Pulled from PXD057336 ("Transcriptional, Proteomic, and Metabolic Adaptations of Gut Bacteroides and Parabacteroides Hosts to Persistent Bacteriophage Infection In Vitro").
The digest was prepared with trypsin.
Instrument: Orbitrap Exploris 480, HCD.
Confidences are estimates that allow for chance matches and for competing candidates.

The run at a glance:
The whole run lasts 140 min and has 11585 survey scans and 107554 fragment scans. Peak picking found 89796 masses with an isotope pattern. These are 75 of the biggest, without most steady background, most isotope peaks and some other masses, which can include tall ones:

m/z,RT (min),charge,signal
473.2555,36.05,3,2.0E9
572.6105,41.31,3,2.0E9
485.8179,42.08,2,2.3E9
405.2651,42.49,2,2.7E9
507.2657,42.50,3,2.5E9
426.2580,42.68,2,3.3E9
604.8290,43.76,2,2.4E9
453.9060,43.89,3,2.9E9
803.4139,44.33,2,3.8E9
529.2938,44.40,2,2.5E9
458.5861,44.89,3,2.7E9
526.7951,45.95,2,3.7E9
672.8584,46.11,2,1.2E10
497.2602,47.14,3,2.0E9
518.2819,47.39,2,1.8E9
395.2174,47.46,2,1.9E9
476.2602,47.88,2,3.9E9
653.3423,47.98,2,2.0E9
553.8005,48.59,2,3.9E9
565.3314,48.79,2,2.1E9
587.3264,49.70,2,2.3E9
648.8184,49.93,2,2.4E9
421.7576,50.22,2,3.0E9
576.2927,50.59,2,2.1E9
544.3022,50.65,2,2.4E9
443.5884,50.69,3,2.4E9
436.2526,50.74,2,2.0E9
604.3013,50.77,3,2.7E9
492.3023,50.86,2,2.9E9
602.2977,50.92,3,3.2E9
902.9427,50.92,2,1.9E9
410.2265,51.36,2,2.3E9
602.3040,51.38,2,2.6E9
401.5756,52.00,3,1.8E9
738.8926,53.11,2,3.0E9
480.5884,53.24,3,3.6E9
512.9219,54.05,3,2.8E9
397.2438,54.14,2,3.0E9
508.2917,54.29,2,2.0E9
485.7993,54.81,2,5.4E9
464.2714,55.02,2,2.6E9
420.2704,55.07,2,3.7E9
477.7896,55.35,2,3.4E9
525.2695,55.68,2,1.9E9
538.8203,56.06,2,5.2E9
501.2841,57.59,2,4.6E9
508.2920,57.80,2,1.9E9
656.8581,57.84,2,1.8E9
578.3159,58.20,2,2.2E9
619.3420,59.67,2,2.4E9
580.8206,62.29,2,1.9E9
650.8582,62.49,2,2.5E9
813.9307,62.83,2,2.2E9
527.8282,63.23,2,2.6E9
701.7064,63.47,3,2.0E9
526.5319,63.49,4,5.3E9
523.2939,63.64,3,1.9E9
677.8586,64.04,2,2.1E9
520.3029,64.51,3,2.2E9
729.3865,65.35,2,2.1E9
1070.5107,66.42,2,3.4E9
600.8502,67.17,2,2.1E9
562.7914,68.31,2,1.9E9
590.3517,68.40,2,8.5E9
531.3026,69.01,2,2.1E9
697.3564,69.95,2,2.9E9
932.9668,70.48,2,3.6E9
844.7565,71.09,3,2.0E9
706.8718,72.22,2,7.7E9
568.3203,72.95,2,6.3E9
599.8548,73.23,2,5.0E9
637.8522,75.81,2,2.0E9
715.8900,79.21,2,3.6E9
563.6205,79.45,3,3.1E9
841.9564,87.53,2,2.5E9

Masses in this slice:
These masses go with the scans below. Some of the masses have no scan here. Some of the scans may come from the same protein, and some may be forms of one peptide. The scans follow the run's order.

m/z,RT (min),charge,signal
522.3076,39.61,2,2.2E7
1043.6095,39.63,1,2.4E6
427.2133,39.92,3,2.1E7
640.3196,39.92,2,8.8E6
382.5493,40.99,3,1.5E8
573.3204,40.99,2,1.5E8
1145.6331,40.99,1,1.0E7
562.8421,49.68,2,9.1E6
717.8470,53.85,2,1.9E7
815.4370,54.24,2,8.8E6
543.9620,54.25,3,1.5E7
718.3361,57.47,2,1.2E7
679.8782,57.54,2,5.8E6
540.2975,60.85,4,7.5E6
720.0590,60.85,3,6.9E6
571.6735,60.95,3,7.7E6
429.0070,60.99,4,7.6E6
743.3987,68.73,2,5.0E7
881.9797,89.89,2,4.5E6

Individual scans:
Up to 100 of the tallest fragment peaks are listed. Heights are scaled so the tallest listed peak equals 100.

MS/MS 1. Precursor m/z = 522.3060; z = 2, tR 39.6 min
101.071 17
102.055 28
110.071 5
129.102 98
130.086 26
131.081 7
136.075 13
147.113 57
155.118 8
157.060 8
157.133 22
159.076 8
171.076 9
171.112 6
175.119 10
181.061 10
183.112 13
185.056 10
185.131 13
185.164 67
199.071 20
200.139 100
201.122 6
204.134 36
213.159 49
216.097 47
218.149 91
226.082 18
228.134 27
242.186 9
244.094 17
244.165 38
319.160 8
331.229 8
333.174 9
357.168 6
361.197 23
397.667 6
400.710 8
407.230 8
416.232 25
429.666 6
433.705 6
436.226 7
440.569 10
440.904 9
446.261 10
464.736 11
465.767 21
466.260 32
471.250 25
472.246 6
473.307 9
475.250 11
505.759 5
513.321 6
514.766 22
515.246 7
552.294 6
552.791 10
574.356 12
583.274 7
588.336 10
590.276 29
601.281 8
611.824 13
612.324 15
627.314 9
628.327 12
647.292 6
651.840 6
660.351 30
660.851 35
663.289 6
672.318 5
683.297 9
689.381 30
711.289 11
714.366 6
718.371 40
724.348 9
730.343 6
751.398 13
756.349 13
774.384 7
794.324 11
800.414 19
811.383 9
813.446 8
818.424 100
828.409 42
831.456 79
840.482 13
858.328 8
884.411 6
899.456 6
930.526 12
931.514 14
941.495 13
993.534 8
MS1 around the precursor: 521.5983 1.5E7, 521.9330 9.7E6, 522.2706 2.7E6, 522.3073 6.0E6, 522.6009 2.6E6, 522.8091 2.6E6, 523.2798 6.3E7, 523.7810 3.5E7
Peptide matches:
#1 IVIKDGVDGK	99%
Protein: Efflux RND transporter periplasmic adaptor subunit (DWX27_13775, A0A3E4ILM9, Bacteroides intestinalis)
Peak annotations: 147.11 [y1+], 204.13 [y2+], 319.16 [y3+], 475.25 [y5+], 590.28 [y6+], 718.37 [y7+], 831.46 [y8+], 416.23 [y8++], 930.53 [y9+], 465.77 [y9++], 213.16 [b2+], 840.48 [b8+], 129.10 [y1-H2O+], 130.09 [y1-NH3+], 813.45 [y8-H2O+], 407.23 [y8-H2O++], 185.16 [a2+]
Probable second peptide in the scan: NLEDKLDAK, charge 2, m/z 523.28; its peaks: 218.15 [y2+], 228.13 [b2+], 333.17 [y3+], 446.26 [y4+], 574.36 [y5+], 689.38 [y6+], 818.42 [y7+], 828.41 [b7+], 931.51 [y8+]

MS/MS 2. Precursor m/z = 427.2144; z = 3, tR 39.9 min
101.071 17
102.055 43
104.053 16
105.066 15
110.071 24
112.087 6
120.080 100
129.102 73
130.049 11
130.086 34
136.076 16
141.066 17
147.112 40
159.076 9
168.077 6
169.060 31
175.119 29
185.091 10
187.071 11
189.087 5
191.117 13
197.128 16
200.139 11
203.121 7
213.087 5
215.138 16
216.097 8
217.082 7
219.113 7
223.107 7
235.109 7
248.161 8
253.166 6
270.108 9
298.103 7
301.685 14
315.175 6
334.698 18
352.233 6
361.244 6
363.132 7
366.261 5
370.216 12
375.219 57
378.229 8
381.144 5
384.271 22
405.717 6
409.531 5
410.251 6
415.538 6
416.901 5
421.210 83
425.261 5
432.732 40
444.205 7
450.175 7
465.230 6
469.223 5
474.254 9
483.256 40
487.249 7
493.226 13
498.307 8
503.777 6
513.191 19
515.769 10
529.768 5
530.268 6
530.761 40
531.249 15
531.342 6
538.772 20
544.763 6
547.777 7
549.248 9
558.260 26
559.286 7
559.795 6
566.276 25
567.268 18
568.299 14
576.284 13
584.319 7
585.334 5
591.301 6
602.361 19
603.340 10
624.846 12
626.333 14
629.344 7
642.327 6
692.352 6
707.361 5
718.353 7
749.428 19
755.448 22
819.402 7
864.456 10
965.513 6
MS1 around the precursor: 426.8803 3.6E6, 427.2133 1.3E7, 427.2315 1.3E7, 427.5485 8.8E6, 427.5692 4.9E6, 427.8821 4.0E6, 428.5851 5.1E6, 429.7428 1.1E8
Peptide matches:
#1 QGETDFARVEK	99%
Protein: Efflux RND transporter periplasmic adaptor subunit (DWX27_13775, A0A3E4ILM9, Bacteroides intestinalis)
Peak annotations: 147.11 [y1+], 375.22 [y3+], 602.36 [y5+], 301.69 [y5++], 749.43 [y6+], 864.46 [y7+], 432.73 [y7++], 965.51 [y8+], 483.26 [y8++], 547.78 [y9++], 576.28 [y10++], 567.27 [b10++], 129.10 [y1-H2O+], 130.09 [y1-NH3+], 585.33 [y5-NH3+], 474.25 [y8-H2O++], 538.77 [y9-H2O++], 168.08 [b2-H2O+], 169.06 [b2-NH3+], 298.10 [b3-NH3+], 513.19 [b5-H2O+], 444.21 [b8-H2O++], 558.26 [b10-H2O++], 101.07 [a1+], 421.21 [precursor-H2O+++], 159.08 [internal GE-CO], 187.07 [internal GE], 189.09 [internal TD-CO], 191.12 [internal FA-CO], 217.08 [internal TD], 219.11 [internal FA], 102.06 [imm(E)], 112.09 [imm(R-NH3)], 120.08 [imm(F)]

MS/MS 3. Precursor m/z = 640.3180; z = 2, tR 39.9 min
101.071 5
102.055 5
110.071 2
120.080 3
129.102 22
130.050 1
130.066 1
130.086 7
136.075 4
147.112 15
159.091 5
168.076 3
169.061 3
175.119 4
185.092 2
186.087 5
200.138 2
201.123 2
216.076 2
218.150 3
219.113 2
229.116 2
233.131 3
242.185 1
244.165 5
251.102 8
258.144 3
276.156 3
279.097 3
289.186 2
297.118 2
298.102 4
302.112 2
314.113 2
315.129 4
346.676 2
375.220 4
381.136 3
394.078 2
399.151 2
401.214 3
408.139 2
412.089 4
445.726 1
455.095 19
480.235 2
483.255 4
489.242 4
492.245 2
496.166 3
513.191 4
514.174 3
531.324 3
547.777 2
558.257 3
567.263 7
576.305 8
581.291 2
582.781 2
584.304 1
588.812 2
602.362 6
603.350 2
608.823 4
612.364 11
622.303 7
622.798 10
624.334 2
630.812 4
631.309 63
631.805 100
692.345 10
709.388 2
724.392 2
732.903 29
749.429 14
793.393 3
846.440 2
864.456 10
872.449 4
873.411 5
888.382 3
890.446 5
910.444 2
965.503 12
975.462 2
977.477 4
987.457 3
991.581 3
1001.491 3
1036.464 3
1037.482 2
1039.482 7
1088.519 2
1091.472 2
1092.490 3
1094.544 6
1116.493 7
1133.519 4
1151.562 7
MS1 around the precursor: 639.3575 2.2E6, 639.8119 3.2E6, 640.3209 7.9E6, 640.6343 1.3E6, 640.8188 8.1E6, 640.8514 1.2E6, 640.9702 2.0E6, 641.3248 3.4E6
The same neutral mass as scan 2, in a different charge state and at about the same time. The peaks in common include that scan's y1+, y3+, y5+, y6+, y7+, y8+, y8++ and y9++.
Peptide matches:
#1 QGETDFARVEK	99%
Protein: Efflux RND transporter periplasmic adaptor subunit (DWX27_13775, A0A3E4ILM9, Bacteroides intestinalis)
Peak annotations: 147.11 [y1+], 276.16 [y2+], 375.22 [y3+], 531.32 [y4+], 602.36 [y5+], 749.43 [y6+], 864.46 [y7+], 965.50 [y8+], 483.26 [y8++], 1094.54 [y9+], 547.78 [y9++], 1151.56 [y10+], 186.09 [b2+], 315.13 [b3+], 1133.52 [b10+], 567.26 [b10++], 129.10 [y1-H2O+], 130.09 [y1-NH3+], 258.14 [y2-H2O+], 846.44 [y7-H2O+], 168.08 [b2-H2O+], 169.06 [b2-NH3+], 297.12 [b3-H2O+], 298.10 [b3-NH3+], 399.15 [b4-NH3+], 513.19 [b5-H2O+], 514.17 [b5-NH3+], 888.38 [b8-NH3+], 987.46 [b9-NH3+], 1116.49 [b10-NH3+], 558.26 [b10-H2O++], 101.07 [a1+], 631.31 [precursor-H2O++], 631.81 [precursor-NH3++], 201.12 [internal VE-CO], 219.11 [internal FA], 229.12 [internal VE], 102.06 [imm(E)], 120.08 [imm(F)]

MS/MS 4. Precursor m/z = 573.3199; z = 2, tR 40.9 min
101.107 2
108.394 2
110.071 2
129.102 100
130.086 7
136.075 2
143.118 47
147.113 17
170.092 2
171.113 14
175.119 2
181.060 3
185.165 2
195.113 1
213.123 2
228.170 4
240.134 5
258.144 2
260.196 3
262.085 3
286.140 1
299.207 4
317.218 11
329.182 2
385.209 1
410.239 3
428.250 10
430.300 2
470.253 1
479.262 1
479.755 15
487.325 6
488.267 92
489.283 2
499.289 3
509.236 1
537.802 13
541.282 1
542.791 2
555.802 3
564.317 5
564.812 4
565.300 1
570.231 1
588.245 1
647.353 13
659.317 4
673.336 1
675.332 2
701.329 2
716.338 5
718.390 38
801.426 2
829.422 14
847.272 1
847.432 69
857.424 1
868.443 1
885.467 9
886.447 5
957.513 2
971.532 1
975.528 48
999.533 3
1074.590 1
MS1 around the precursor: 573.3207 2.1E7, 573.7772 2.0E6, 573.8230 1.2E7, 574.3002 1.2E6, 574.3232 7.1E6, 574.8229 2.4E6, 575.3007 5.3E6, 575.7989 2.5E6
Peptide matches:
#1 AVKEAC(cam)GLGLK	99%
Protein: Large ribosomal subunit protein bL12 (rplL, Q8A468, Bacteroides thetaiotaomicron)
Peak annotations: 147.11 [y1+], 260.20 [y2+], 317.22 [y3+], 430.30 [y4+], 487.33 [y5+], 647.35 [y6+], 718.39 [y7+], 847.43 [y8+], 975.53 [y9+], 488.27 [y9++], 1074.59 [y10+], 537.80 [y10++], 171.11 [b2+], 299.21 [b3+], 428.25 [b4+], 499.29 [b5+], 659.32 [b6+], 716.34 [b7+], 829.42 [b8+], 886.45 [b9+], 999.53 [b10+], 129.10 [y1-H2O+], 130.09 [y1-NH3+], 957.51 [y9-H2O+], 479.26 [y9-H2O++], 479.76 [y9-NH3++], 410.24 [b4-H2O+], 143.12 [a2+], 801.43 [a8+], 971.53 [a10+], 564.32 [precursor-H2O++], 564.81 [precursor-NH3++], 228.17 [internal VK], 240.13 [internal KE-H2O], 258.14 [internal KE], 329.18 [internal KEA], 101.11 [imm(K)]

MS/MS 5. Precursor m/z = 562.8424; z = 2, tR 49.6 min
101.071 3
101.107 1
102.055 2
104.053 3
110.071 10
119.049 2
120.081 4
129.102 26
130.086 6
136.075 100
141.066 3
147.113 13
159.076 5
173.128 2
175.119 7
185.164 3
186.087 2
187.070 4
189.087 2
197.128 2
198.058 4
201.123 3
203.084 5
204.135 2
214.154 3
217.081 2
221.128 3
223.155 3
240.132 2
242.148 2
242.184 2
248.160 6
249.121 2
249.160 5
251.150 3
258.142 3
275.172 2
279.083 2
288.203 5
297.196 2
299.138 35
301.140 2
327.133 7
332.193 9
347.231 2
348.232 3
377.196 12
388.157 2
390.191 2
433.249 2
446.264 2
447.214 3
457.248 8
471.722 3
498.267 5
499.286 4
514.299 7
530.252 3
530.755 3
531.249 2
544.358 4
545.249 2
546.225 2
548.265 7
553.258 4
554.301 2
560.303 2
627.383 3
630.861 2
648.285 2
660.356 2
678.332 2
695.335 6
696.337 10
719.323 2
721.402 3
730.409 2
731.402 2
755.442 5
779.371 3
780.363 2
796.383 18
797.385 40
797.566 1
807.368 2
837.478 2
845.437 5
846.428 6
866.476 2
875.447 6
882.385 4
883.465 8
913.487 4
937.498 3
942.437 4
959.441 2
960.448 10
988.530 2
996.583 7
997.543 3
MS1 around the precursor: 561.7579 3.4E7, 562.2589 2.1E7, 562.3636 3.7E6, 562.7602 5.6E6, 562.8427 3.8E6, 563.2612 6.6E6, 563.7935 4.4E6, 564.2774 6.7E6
Peptide matches:
#1 KLQQLPELR	90%
Protein: Nucleotidyl transferase AbiEii/AbiGii toxin family protein (DWZ95_14355, A0A415N7A2, Bacteroides intestinalis)
Peak annotations: 175.12 [y1+], 288.20 [y2+], 514.30 [y4+], 627.38 [y5+], 755.44 [y6+], 996.58 [y8+], 242.18 [b2+], 837.48 [b7+], 866.48 [y7-NH3+], 433.25 [y7-H2O++], 101.11 [a1+], 101.07 [imm(Q)], 102.06 [imm(E)]
Probable second peptide in the scan: YYTFTDGQK, charge 2, m/z 561.76; its peaks: 147.11 [y1+], 275.17 [y2+], 327.13 [b2+], 332.19 [y3+], 548.27 [y5+], 695.34 [y6+], 796.38 [y7+], 959.44 [y8+]

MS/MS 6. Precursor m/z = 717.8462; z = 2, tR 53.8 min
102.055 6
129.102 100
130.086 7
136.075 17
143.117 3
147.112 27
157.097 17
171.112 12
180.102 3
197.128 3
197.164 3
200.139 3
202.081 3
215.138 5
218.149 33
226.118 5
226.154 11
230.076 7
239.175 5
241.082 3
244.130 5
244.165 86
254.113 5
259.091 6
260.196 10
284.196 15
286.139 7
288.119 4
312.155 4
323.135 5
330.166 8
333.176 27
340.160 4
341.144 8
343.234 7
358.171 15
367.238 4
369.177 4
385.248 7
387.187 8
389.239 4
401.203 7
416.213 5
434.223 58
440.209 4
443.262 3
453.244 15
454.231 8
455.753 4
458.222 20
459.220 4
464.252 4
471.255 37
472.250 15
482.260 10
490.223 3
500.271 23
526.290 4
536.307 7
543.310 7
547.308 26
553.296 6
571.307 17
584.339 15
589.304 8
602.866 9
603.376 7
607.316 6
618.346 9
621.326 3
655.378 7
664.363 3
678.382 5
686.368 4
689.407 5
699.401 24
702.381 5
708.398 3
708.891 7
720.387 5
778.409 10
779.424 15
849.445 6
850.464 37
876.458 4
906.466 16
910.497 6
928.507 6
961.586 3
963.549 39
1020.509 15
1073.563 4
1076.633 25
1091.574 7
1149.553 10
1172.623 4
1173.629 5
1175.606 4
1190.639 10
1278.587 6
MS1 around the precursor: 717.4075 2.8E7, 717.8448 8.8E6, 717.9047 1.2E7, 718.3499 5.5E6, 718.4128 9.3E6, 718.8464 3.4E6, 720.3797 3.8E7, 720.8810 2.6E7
Peptide matches:
#1 GVEENGANQFEIK	99%
Protein: Efflux RND transporter periplasmic adaptor subunit (DWX27_13775, A0A3E4ILM9, Bacteroides intestinalis)
Peak annotations: 147.11 [y1+], 260.20 [y2+], 389.24 [y3+], 536.31 [y4+], 664.36 [y5+], 778.41 [y6+], 849.45 [y7+], 906.47 [y8+], 1020.51 [y9+], 1149.55 [y10+], 1278.59 [y11+], 157.10 [b2+], 286.14 [b3+], 130.09 [y1-NH3+], 129.10 [a2+], 102.06 [imm(E)]

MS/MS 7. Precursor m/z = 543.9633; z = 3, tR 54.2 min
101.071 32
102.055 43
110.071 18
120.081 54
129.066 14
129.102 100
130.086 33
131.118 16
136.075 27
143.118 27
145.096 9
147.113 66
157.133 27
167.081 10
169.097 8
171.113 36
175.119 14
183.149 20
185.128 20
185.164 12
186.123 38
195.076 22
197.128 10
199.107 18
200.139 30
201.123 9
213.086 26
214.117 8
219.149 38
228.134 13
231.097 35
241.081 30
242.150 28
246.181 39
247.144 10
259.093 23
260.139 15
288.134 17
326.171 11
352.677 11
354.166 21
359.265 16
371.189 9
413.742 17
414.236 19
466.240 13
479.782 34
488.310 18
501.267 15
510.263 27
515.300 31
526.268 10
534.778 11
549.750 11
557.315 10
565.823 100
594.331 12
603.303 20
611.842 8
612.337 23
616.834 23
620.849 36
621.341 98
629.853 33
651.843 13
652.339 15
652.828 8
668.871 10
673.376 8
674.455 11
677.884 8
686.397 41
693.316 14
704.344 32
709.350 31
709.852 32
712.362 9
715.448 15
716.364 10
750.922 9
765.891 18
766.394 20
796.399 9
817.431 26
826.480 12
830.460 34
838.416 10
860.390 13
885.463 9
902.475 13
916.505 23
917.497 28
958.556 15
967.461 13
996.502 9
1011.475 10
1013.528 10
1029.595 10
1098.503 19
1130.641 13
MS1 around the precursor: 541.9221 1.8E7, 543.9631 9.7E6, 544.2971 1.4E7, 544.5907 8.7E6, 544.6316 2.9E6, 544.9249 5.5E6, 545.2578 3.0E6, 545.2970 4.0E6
Peptide matches:
#1 EELQTAKDNLEIVK	99%
Protein: Efflux RND transporter periplasmic adaptor subunit (DWX27_13775, A0A3E4ILM9, Bacteroides intestinalis)
Peak annotations: 147.11 [y1+], 246.18 [y2+], 359.27 [y3+], 488.31 [y4+], 830.46 [y7+], 958.56 [y8+], 479.78 [y8++], 1029.60 [y9+], 515.30 [y9++], 1130.64 [y10+], 565.82 [y10++], 629.85 [y11++], 686.40 [y12++], 750.92 [y13++], 259.09 [b2+], 129.10 [y1-H2O+], 130.09 [y1-NH3+], 557.32 [y10-NH3++], 620.85 [y11-H2O++], 621.34 [y11-NH3++], 677.88 [y12-NH3++], 241.08 [b2-H2O+], 354.17 [b3-H2O+], 1011.48 [b9-H2O+], 102.06 [a1+], 231.10 [a2+], 414.24 [internal LQTA], 101.07 [imm(Q)]

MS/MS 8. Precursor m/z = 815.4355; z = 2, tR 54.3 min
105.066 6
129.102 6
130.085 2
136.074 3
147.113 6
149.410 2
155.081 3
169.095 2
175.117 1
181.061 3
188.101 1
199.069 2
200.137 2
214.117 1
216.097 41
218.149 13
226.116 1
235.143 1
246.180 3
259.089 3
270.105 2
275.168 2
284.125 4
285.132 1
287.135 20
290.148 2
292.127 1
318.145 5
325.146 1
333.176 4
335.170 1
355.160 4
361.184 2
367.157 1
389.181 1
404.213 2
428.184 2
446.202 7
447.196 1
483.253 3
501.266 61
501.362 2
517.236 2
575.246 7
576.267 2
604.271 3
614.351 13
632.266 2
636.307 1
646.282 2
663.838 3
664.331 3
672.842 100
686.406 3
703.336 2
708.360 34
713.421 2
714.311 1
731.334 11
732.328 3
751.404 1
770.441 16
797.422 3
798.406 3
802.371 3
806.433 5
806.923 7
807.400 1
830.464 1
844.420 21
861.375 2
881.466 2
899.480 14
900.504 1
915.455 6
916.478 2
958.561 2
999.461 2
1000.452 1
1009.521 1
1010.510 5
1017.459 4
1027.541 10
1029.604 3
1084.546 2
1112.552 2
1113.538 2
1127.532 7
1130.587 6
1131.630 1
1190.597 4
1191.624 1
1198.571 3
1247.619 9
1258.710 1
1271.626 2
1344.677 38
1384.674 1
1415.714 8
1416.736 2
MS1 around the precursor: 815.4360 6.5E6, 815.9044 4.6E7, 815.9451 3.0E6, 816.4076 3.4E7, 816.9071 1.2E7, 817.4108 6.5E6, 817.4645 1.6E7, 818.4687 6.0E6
The same neutral mass as scan 7, at another charge and at about the same time. Recurring here: that scan's b2+, y1+, y2+, y7+, y8+, y9+ and y12++.
Peptide matches:
#1 EELQTAKDNLEIVK	90%
Protein: Efflux RND transporter periplasmic adaptor subunit (DWX27_13775, A0A3E4ILM9, Bacteroides intestinalis)
Peak annotations: 147.11 [y1+], 246.18 [y2+], 830.46 [y7+], 958.56 [y8+], 1029.60 [y9+], 1258.71 [y11+], 686.41 [y12++], 259.09 [b2+], 915.46 [b8+], 1271.63 [b11+], 636.31 [b11++], 1384.67 [b12+], 129.10 [y1-H2O+], 130.09 [y1-NH3+], 806.43 [precursor-H2O++], 806.92 [precursor-NH3++]
Probable second peptide in the scan: SQAPGYQEGVIPADAK, charge 2, m/z 815.91; its peaks: 216.10 [b2+], 218.15 [y2+], 287.14 [b3+], 333.18 [y3+], 404.21 [y4+], 501.27 [y5+], 604.27 [b6+], 614.35 [y6+], 713.42 [y7+], 770.44 [y8+], 861.38 [b8+], 899.48 [y9+], 1027.54 [y10+], 1344.68 [y13+], 1415.71 [y14+]

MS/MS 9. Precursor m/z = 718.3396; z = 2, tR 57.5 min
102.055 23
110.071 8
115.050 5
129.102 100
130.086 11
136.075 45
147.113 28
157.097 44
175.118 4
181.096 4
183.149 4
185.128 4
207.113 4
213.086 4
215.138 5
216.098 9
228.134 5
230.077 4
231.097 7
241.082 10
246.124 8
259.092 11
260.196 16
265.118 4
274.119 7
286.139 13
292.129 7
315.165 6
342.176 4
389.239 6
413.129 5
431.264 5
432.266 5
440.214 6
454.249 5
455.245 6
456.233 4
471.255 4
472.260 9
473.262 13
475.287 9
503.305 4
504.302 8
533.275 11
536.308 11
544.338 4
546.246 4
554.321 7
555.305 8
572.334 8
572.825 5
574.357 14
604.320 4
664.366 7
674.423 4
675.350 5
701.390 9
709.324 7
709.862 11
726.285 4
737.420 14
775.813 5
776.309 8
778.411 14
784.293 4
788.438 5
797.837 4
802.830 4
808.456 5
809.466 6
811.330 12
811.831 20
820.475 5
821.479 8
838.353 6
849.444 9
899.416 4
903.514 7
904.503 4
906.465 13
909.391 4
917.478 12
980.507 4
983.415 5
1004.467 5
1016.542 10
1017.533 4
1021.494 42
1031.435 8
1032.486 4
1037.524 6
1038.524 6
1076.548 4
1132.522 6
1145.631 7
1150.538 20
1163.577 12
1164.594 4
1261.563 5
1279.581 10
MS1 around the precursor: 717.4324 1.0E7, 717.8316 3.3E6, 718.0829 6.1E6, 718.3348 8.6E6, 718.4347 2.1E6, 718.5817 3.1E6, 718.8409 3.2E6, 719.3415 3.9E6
Compared with scan 6, the neutral mass is about 0.99 Da heavier. Recurring here: that scan's y1+, y2+, y3+, y4+, y5+, y6+, y7+ and y8+. Moved by the same mass: that scan's y9+ to 1021.49, y10+ to 1150.54, y11+ to 1279.58.
Peptide matches:
#1 GVEEN(deam)GANQFEIK	99%
Protein: Efflux RND transporter periplasmic adaptor subunit (DWX27_13775, A0A3E4ILM9, Bacteroides intestinalis)
Peak annotations: 147.11 [y1+], 260.20 [y2+], 389.24 [y3+], 536.31 [y4+], 664.37 [y5+], 778.41 [y6+], 849.44 [y7+], 906.47 [y8+], 1021.49 [y9+], 1150.54 [y10+], 1279.58 [y11+], 157.10 [b2+], 286.14 [b3+], 130.09 [y1-NH3+], 1004.47 [y9-NH3+], 1132.52 [y10-H2O+], 1261.56 [y11-H2O+], 129.10 [a2+], 102.06 [imm(E)]

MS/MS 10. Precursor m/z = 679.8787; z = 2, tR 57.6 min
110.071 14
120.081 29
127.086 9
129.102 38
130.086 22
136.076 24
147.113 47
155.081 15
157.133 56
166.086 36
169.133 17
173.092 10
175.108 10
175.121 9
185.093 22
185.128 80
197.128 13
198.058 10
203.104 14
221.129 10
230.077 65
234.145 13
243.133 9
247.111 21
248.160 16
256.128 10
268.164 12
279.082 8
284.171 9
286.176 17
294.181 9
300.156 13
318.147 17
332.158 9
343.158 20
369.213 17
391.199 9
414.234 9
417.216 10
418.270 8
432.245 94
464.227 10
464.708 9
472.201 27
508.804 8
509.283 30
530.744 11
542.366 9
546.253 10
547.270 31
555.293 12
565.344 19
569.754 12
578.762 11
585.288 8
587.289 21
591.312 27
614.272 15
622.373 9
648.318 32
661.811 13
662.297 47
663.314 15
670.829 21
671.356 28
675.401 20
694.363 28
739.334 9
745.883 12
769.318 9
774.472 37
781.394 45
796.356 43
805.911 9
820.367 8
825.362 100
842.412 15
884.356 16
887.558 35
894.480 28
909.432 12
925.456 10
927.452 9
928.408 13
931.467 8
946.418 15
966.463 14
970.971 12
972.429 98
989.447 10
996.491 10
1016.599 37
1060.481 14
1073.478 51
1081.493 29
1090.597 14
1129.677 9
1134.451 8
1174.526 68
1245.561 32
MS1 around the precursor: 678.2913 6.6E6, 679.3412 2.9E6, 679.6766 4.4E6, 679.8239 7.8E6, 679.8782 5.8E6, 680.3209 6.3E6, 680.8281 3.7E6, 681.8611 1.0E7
Peptide matches:
#1 DNLEIVKEGITK	99%
Protein: Efflux RND transporter periplasmic adaptor subunit (DWX27_13775, A0A3E4ILM9, Bacteroides intestinalis)
Peak annotations: 147.11 [y1+], 248.16 [y2+], 418.27 [y4+], 675.40 [y6+], 774.47 [y7+], 887.56 [y8+], 1016.60 [y9+], 508.80 [y9++], 1129.68 [y10+], 565.34 [y10++], 622.37 [y11++], 230.08 [b2+], 343.16 [b3+], 472.20 [b4+], 585.29 [b5+], 129.10 [y1-H2O+], 130.09 [y1-NH3+], 671.36 [precursor-NH3++]
Probable second peptide in the scan: IATTFYDDPTSK, charge 2, m/z 679.83; its peaks: 185.13 [b2+], 234.15 [y2+], 286.18 [b3+], 432.25 [y4+], 547.27 [y5+], 662.30 [y6+], 825.36 [y7+], 972.43 [y8+], 1073.48 [y9+], 1174.53 [y10+], 1245.56 [y11+]

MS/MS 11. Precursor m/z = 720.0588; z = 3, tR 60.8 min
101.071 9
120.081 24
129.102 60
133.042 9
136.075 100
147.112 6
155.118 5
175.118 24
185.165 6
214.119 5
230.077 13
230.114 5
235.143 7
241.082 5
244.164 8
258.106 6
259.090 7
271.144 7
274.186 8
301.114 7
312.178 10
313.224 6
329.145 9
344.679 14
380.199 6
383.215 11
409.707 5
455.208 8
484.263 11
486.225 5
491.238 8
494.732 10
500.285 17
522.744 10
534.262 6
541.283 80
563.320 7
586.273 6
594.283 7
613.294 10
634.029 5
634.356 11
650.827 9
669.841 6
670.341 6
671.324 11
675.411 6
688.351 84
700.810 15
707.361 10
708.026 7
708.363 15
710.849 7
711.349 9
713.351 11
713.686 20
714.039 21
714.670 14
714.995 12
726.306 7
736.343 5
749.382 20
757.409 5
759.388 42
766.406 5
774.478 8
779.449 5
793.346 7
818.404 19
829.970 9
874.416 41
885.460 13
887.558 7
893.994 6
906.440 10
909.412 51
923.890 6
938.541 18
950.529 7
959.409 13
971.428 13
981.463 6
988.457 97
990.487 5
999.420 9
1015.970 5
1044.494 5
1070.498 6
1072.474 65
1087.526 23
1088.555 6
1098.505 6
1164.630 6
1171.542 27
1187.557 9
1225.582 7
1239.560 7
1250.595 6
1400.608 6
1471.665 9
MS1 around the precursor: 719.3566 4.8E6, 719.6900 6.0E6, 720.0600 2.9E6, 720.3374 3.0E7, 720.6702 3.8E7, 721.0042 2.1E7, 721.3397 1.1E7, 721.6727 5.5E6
Relative to scan 7, the neutral mass is about 528.29 Da heavier. Shared peaks include scan 7's b2+ and y1+. Moved by the same mass, divided by the ion's charge: scan 7's y2+ to 774.48 (y7+ here), y3+ to 887.56 (y8+ here), y9++ to 779.45 (y14++ here), y10++ to 829.97 (y15++ here), y11++ to 893.99 (y16++ here).
Peptide matches:
#1 EELQTAKDNLEIVKEGITK	90%
Protein: Efflux RND transporter periplasmic adaptor subunit (DWX27_13775, A0A3E4ILM9, Bacteroides intestinalis)
Peak annotations: 147.11 [y1+], 675.41 [y6+], 774.48 [y7+], 887.56 [y8+], 779.45 [y14++], 829.97 [y15++], 893.99 [y16++], 950.53 [y17++], 634.03 [y17+++], 259.09 [b2+], 129.10 [y1-H2O+], 500.29 [y9-NH3++], 241.08 [b2-H2O+], 101.07 [imm(Q)]
Probable second peptide in the scan: KLASYADC(cam)YVNDAFGTAHR, charge 3, m/z 720.34; its peaks: 175.12 [y1+], 312.18 [y2+], 313.22 [b3+], 383.22 [y3+], 484.26 [y4+], 541.28 [y5+], 563.32 [b5+], 634.36 [b6+], 688.35 [y6+], 749.38 [b7+], 759.39 [y7+], 874.42 [y8+], 909.41 [b8+], 988.46 [y9+], 1072.47 [b9+], 1087.53 [y10+], 1171.54 [b10+], 1250.60 [y11+], 1400.61 [b12+]

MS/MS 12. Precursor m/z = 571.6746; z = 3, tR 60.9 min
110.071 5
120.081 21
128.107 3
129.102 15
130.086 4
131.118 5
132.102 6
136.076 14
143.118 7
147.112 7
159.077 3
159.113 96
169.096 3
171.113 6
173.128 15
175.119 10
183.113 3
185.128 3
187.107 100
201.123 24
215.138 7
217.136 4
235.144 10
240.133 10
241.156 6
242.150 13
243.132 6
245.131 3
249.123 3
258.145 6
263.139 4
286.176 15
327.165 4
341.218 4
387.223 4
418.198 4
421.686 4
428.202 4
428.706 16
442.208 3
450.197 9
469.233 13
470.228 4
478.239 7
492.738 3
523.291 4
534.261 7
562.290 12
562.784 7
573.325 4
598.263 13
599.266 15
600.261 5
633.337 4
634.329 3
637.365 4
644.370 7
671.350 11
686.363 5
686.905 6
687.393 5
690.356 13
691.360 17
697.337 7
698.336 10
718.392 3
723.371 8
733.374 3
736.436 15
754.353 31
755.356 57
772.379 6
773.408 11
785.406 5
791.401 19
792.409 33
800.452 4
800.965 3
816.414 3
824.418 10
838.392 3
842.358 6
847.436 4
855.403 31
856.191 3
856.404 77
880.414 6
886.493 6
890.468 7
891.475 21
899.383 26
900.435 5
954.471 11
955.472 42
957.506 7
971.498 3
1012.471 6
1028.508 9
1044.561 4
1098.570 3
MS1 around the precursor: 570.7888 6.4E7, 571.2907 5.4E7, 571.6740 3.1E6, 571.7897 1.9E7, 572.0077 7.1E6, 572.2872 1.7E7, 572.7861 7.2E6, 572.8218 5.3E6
Against scan 4, the neutral mass is about 567.38 Da heavier. Shared peaks include that scan's y1+, y7+ and y8+.
Peptide matches:
#1 LQVVKAVKEAC(cam)GLGLK	90%
Protein: Large ribosomal subunit protein bL12 (rplL, Q8A468, Bacteroides thetaiotaomicron)
Peak annotations: 147.11 [y1+], 159.11 [y3++], 718.39 [y7+], 847.44 [y8+], 573.33 [y11++], 637.37 [y12++], 686.91 [y13++], 736.44 [y14++], 242.15 [b2+], 341.22 [b3+], 129.10 [y1-H2O+], 130.09 [y1-NH3+], 957.51 [y9-H2O+]
Probable second peptide in the scan: SVVTGVEM(ox)FR, charge 2, m/z 570.79; its peaks: 175.12 [y1+], 187.11 [b2+], 286.18 [b3+], 387.22 [b4+], 598.26 [y4+], 697.34 [y5+], 754.35 [y6+], 855.40 [y7+], 954.47 [y8+]

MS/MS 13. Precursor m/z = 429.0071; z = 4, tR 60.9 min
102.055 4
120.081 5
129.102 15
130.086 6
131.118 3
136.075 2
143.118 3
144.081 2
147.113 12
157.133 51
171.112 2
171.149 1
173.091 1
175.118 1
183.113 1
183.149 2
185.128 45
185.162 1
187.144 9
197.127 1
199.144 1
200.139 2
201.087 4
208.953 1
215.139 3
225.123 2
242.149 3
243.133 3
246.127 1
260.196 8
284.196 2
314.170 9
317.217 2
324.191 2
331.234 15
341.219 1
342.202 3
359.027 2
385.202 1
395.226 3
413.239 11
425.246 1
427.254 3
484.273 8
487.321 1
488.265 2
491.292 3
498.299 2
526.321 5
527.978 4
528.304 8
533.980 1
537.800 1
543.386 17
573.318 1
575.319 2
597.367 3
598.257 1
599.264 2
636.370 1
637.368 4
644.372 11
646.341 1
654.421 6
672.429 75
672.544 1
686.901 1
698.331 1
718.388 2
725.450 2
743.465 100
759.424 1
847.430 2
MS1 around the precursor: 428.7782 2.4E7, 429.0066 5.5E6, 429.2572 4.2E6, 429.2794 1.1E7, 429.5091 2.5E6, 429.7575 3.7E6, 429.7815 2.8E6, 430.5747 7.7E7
Same neutral mass as scan 12, at another charge and at about the same time. Shared peaks include that scan's b2+, b3+, y1+, y7+, y8+, y11++, y12++ and y13++.
Peptide matches:
#1 LQVVKAVKEAC(cam)GLGLK	90%
Protein: Large ribosomal subunit protein bL12 (rplL, Q8A468, Bacteroides thetaiotaomicron)
Peak annotations: 147.11 [y1+], 260.20 [y2+], 317.22 [y3+], 487.32 [y5+], 718.39 [y7+], 847.43 [y8+], 488.27 [y9++], 537.80 [y10++], 573.32 [y11++], 637.37 [y12++], 425.25 [y12+++], 686.90 [y13++], 491.29 [y14+++], 533.98 [y15+++], 242.15 [b2+], 341.22 [b3+], 129.10 [y1-H2O+], 130.09 [y1-NH3+], 225.12 [b2-NH3+], 324.19 [b3-NH3+], 102.06 [imm(E)]

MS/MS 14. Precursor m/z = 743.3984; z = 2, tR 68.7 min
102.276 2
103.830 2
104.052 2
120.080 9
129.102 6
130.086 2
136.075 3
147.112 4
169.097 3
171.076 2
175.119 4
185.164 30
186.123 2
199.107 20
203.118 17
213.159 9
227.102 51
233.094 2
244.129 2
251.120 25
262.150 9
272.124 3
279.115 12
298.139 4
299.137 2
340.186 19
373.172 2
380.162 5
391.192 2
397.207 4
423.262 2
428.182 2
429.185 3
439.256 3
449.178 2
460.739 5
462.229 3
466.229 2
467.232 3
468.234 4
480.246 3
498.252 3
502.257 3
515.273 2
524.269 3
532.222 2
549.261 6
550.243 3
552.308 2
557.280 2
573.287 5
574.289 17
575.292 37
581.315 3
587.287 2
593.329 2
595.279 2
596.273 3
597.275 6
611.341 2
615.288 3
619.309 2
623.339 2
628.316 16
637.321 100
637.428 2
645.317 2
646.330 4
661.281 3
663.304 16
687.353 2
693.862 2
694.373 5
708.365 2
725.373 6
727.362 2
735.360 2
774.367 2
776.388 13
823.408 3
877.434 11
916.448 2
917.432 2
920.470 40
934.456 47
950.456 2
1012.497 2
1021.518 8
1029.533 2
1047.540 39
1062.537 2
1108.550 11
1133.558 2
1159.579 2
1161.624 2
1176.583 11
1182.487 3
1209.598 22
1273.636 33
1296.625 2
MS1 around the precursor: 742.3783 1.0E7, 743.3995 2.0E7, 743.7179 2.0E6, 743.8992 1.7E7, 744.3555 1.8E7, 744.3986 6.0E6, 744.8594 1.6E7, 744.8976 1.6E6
Peptide matches:
#1 VIPELGTLNSAESR	99%
Protein: Efflux RND transporter periplasmic adaptor subunit (DWX27_13775, A0A3E4ILM9, Bacteroides intestinalis)
Peak annotations: 175.12 [y1+], 262.15 [y2+], 391.19 [y3+], 462.23 [y4+], 549.26 [y5+], 663.30 [y6+], 776.39 [y7+], 877.43 [y8+], 934.46 [y9+], 1047.54 [y10+], 524.27 [y10++], 1176.58 [y11+], 1273.64 [y12+], 637.32 [y12++], 693.86 [y13++], 213.16 [b2+], 439.26 [b4+], 916.45 [y9-H2O+], 917.43 [y9-NH3+], 1029.53 [y10-H2O+], 515.27 [y10-H2O++], 628.32 [y12-H2O++], 185.16 [a2+], 199.11 [internal PE-CO], 227.10 [internal PE], 340.19 [internal IPE], 397.21 [internal PELG], 498.25 [internal PELGT], 611.34 [internal PELGTL]
Probable second peptide in the scan: FMTSTPEAAEYLK, charge 2, m/z 744.35; its peaks: 147.11 [y1+], 279.12 [b2+], 380.16 [b3+], 423.26 [y3+], 623.34 [y5+], 694.37 [y6+], 920.47 [y8+], 1021.52 [y9+], 1108.55 [y10+], 1209.60 [y11+]

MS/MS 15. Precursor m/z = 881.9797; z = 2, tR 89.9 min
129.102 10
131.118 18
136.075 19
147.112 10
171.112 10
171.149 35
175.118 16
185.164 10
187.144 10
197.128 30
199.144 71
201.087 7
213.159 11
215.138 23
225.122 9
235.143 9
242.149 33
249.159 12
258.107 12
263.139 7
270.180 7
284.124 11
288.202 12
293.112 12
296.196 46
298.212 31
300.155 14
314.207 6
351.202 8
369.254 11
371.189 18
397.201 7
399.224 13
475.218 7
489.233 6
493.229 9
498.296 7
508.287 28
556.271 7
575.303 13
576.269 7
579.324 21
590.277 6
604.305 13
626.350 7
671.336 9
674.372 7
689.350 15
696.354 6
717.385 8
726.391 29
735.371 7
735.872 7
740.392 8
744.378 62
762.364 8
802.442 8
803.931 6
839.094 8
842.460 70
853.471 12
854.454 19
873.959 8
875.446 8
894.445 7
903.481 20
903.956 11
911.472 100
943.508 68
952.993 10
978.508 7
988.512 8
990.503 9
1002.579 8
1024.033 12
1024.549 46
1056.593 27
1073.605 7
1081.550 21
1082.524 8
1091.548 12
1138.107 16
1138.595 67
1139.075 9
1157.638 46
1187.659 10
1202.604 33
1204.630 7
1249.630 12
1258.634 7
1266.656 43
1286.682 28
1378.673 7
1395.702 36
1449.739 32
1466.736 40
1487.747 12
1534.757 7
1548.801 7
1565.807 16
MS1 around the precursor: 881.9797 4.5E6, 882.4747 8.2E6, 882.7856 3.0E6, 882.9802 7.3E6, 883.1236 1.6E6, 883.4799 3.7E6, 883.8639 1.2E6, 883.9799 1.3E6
Peptide matches:
#1 ITVYETITPAVADLEK	99%
Protein: Efflux RND transporter periplasmic adaptor subunit (DWX27_13775, A0A3E4ILM9, Bacteroides intestinalis)
Peak annotations: 147.11 [y1+], 575.30 [y5+], 674.37 [y6+], 842.46 [y8+], 943.51 [y9+], 1056.59 [y10+], 1157.64 [y11+], 579.32 [y11++], 1286.68 [y12+], 1449.74 [y13+], 1548.80 [y14+], 215.14 [b2+], 314.21 [b3+], 129.10 [y1-H2O+], 197.13 [b2-H2O+], 296.20 [b3-H2O+], 689.35 [b6-H2O+], 903.48 [b8-H2O+], 187.14 [a2+], 242.15 [internal AVA], 300.16 [internal ADL], 399.22 [internal VADL], 493.23 [internal TVYE], 136.08 [imm(Y)]
Probable second peptide in the scan: VVVAEQNLGQFAGYLR, charge 2, m/z 882.48; its peaks: 175.12 [y1+], 199.14 [b2+], 288.20 [y2+], 298.21 [b3+], 508.29 [y4+], 626.35 [b6+], 726.39 [y6+], 740.39 [b7+], 853.47 [b8+], 854.45 [y7+], 911.47 [y8+], 1024.55 [y9+], 1138.60 [y10+], 1266.66 [y11+], 1395.70 [y12+], 1466.74 [y13+], 1565.81 [y14+]

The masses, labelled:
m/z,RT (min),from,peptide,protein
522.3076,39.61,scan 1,IVIKDGVDGK,Efflux RND transporter periplasmic adaptor subunit (A0A3E4ILM9)
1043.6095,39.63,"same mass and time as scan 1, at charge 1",IVIKDGVDGK,Efflux RND transporter periplasmic adaptor subunit (A0A3E4ILM9)
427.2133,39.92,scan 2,QGETDFARVEK,Efflux RND transporter periplasmic adaptor subunit (A0A3E4ILM9)
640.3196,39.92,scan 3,QGETDFARVEK,Efflux RND transporter periplasmic adaptor subunit (A0A3E4ILM9)
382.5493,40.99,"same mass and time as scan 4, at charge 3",AVKEAC(cam)GLGLK,rplL
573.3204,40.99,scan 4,AVKEAC(cam)GLGLK,rplL
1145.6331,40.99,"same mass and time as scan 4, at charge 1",AVKEAC(cam)GLGLK,rplL
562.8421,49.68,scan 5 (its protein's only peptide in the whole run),KLQQLPELR,Nucleotidyl transferase AbiEii/AbiGii toxin family protein (A0A415N7A2) (rests on one peptide)
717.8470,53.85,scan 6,GVEENGANQFEIK,Efflux RND transporter periplasmic adaptor subunit (A0A3E4ILM9)
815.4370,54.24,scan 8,EELQTAKDNLEIVK,Efflux RND transporter periplasmic adaptor subunit (A0A3E4ILM9)
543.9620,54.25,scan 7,EELQTAKDNLEIVK,Efflux RND transporter periplasmic adaptor subunit (A0A3E4ILM9)
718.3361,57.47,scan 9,GVEEN(deam)GANQFEIK,Efflux RND transporter periplasmic adaptor subunit (A0A3E4ILM9)
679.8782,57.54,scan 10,DNLEIVKEGITK,Efflux RND transporter periplasmic adaptor subunit (A0A3E4ILM9)
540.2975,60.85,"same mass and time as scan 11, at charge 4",EELQTAKDNLEIVKEGITK,Efflux RND transporter periplasmic adaptor subunit (A0A3E4ILM9)
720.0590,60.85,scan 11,EELQTAKDNLEIVKEGITK,Efflux RND transporter periplasmic adaptor subunit (A0A3E4ILM9)
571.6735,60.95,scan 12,LQVVKAVKEAC(cam)GLGLK,rplL
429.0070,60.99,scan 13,LQVVKAVKEAC(cam)GLGLK,rplL
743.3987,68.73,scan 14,VIPELGTLNSAESR,Efflux RND transporter periplasmic adaptor subunit (A0A3E4ILM9)
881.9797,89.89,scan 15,ITVYETITPAVADLEK,Efflux RND transporter periplasmic adaptor subunit (A0A3E4ILM9)

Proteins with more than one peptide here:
- Scans 1, 2, 3, 6, 7, 8, 9, 10, 11, 14 and 15: 8 peptides of Efflux RND transporter periplasmic adaptor subunit (DWX27_13775, A0A3E4ILM9, Bacteroides intestinalis). These scans cover residues 32-47, 93-106, 116-126, 150-168, 261-273 and 346-355 of its 366 residues.
- Scans 4, 12 and 13: 2 peptides of Large ribosomal subunit protein bL12 (rplL, Q8A468, Bacteroides thetaiotaomicron). These scans cover residues 70-85 of its 124 residues.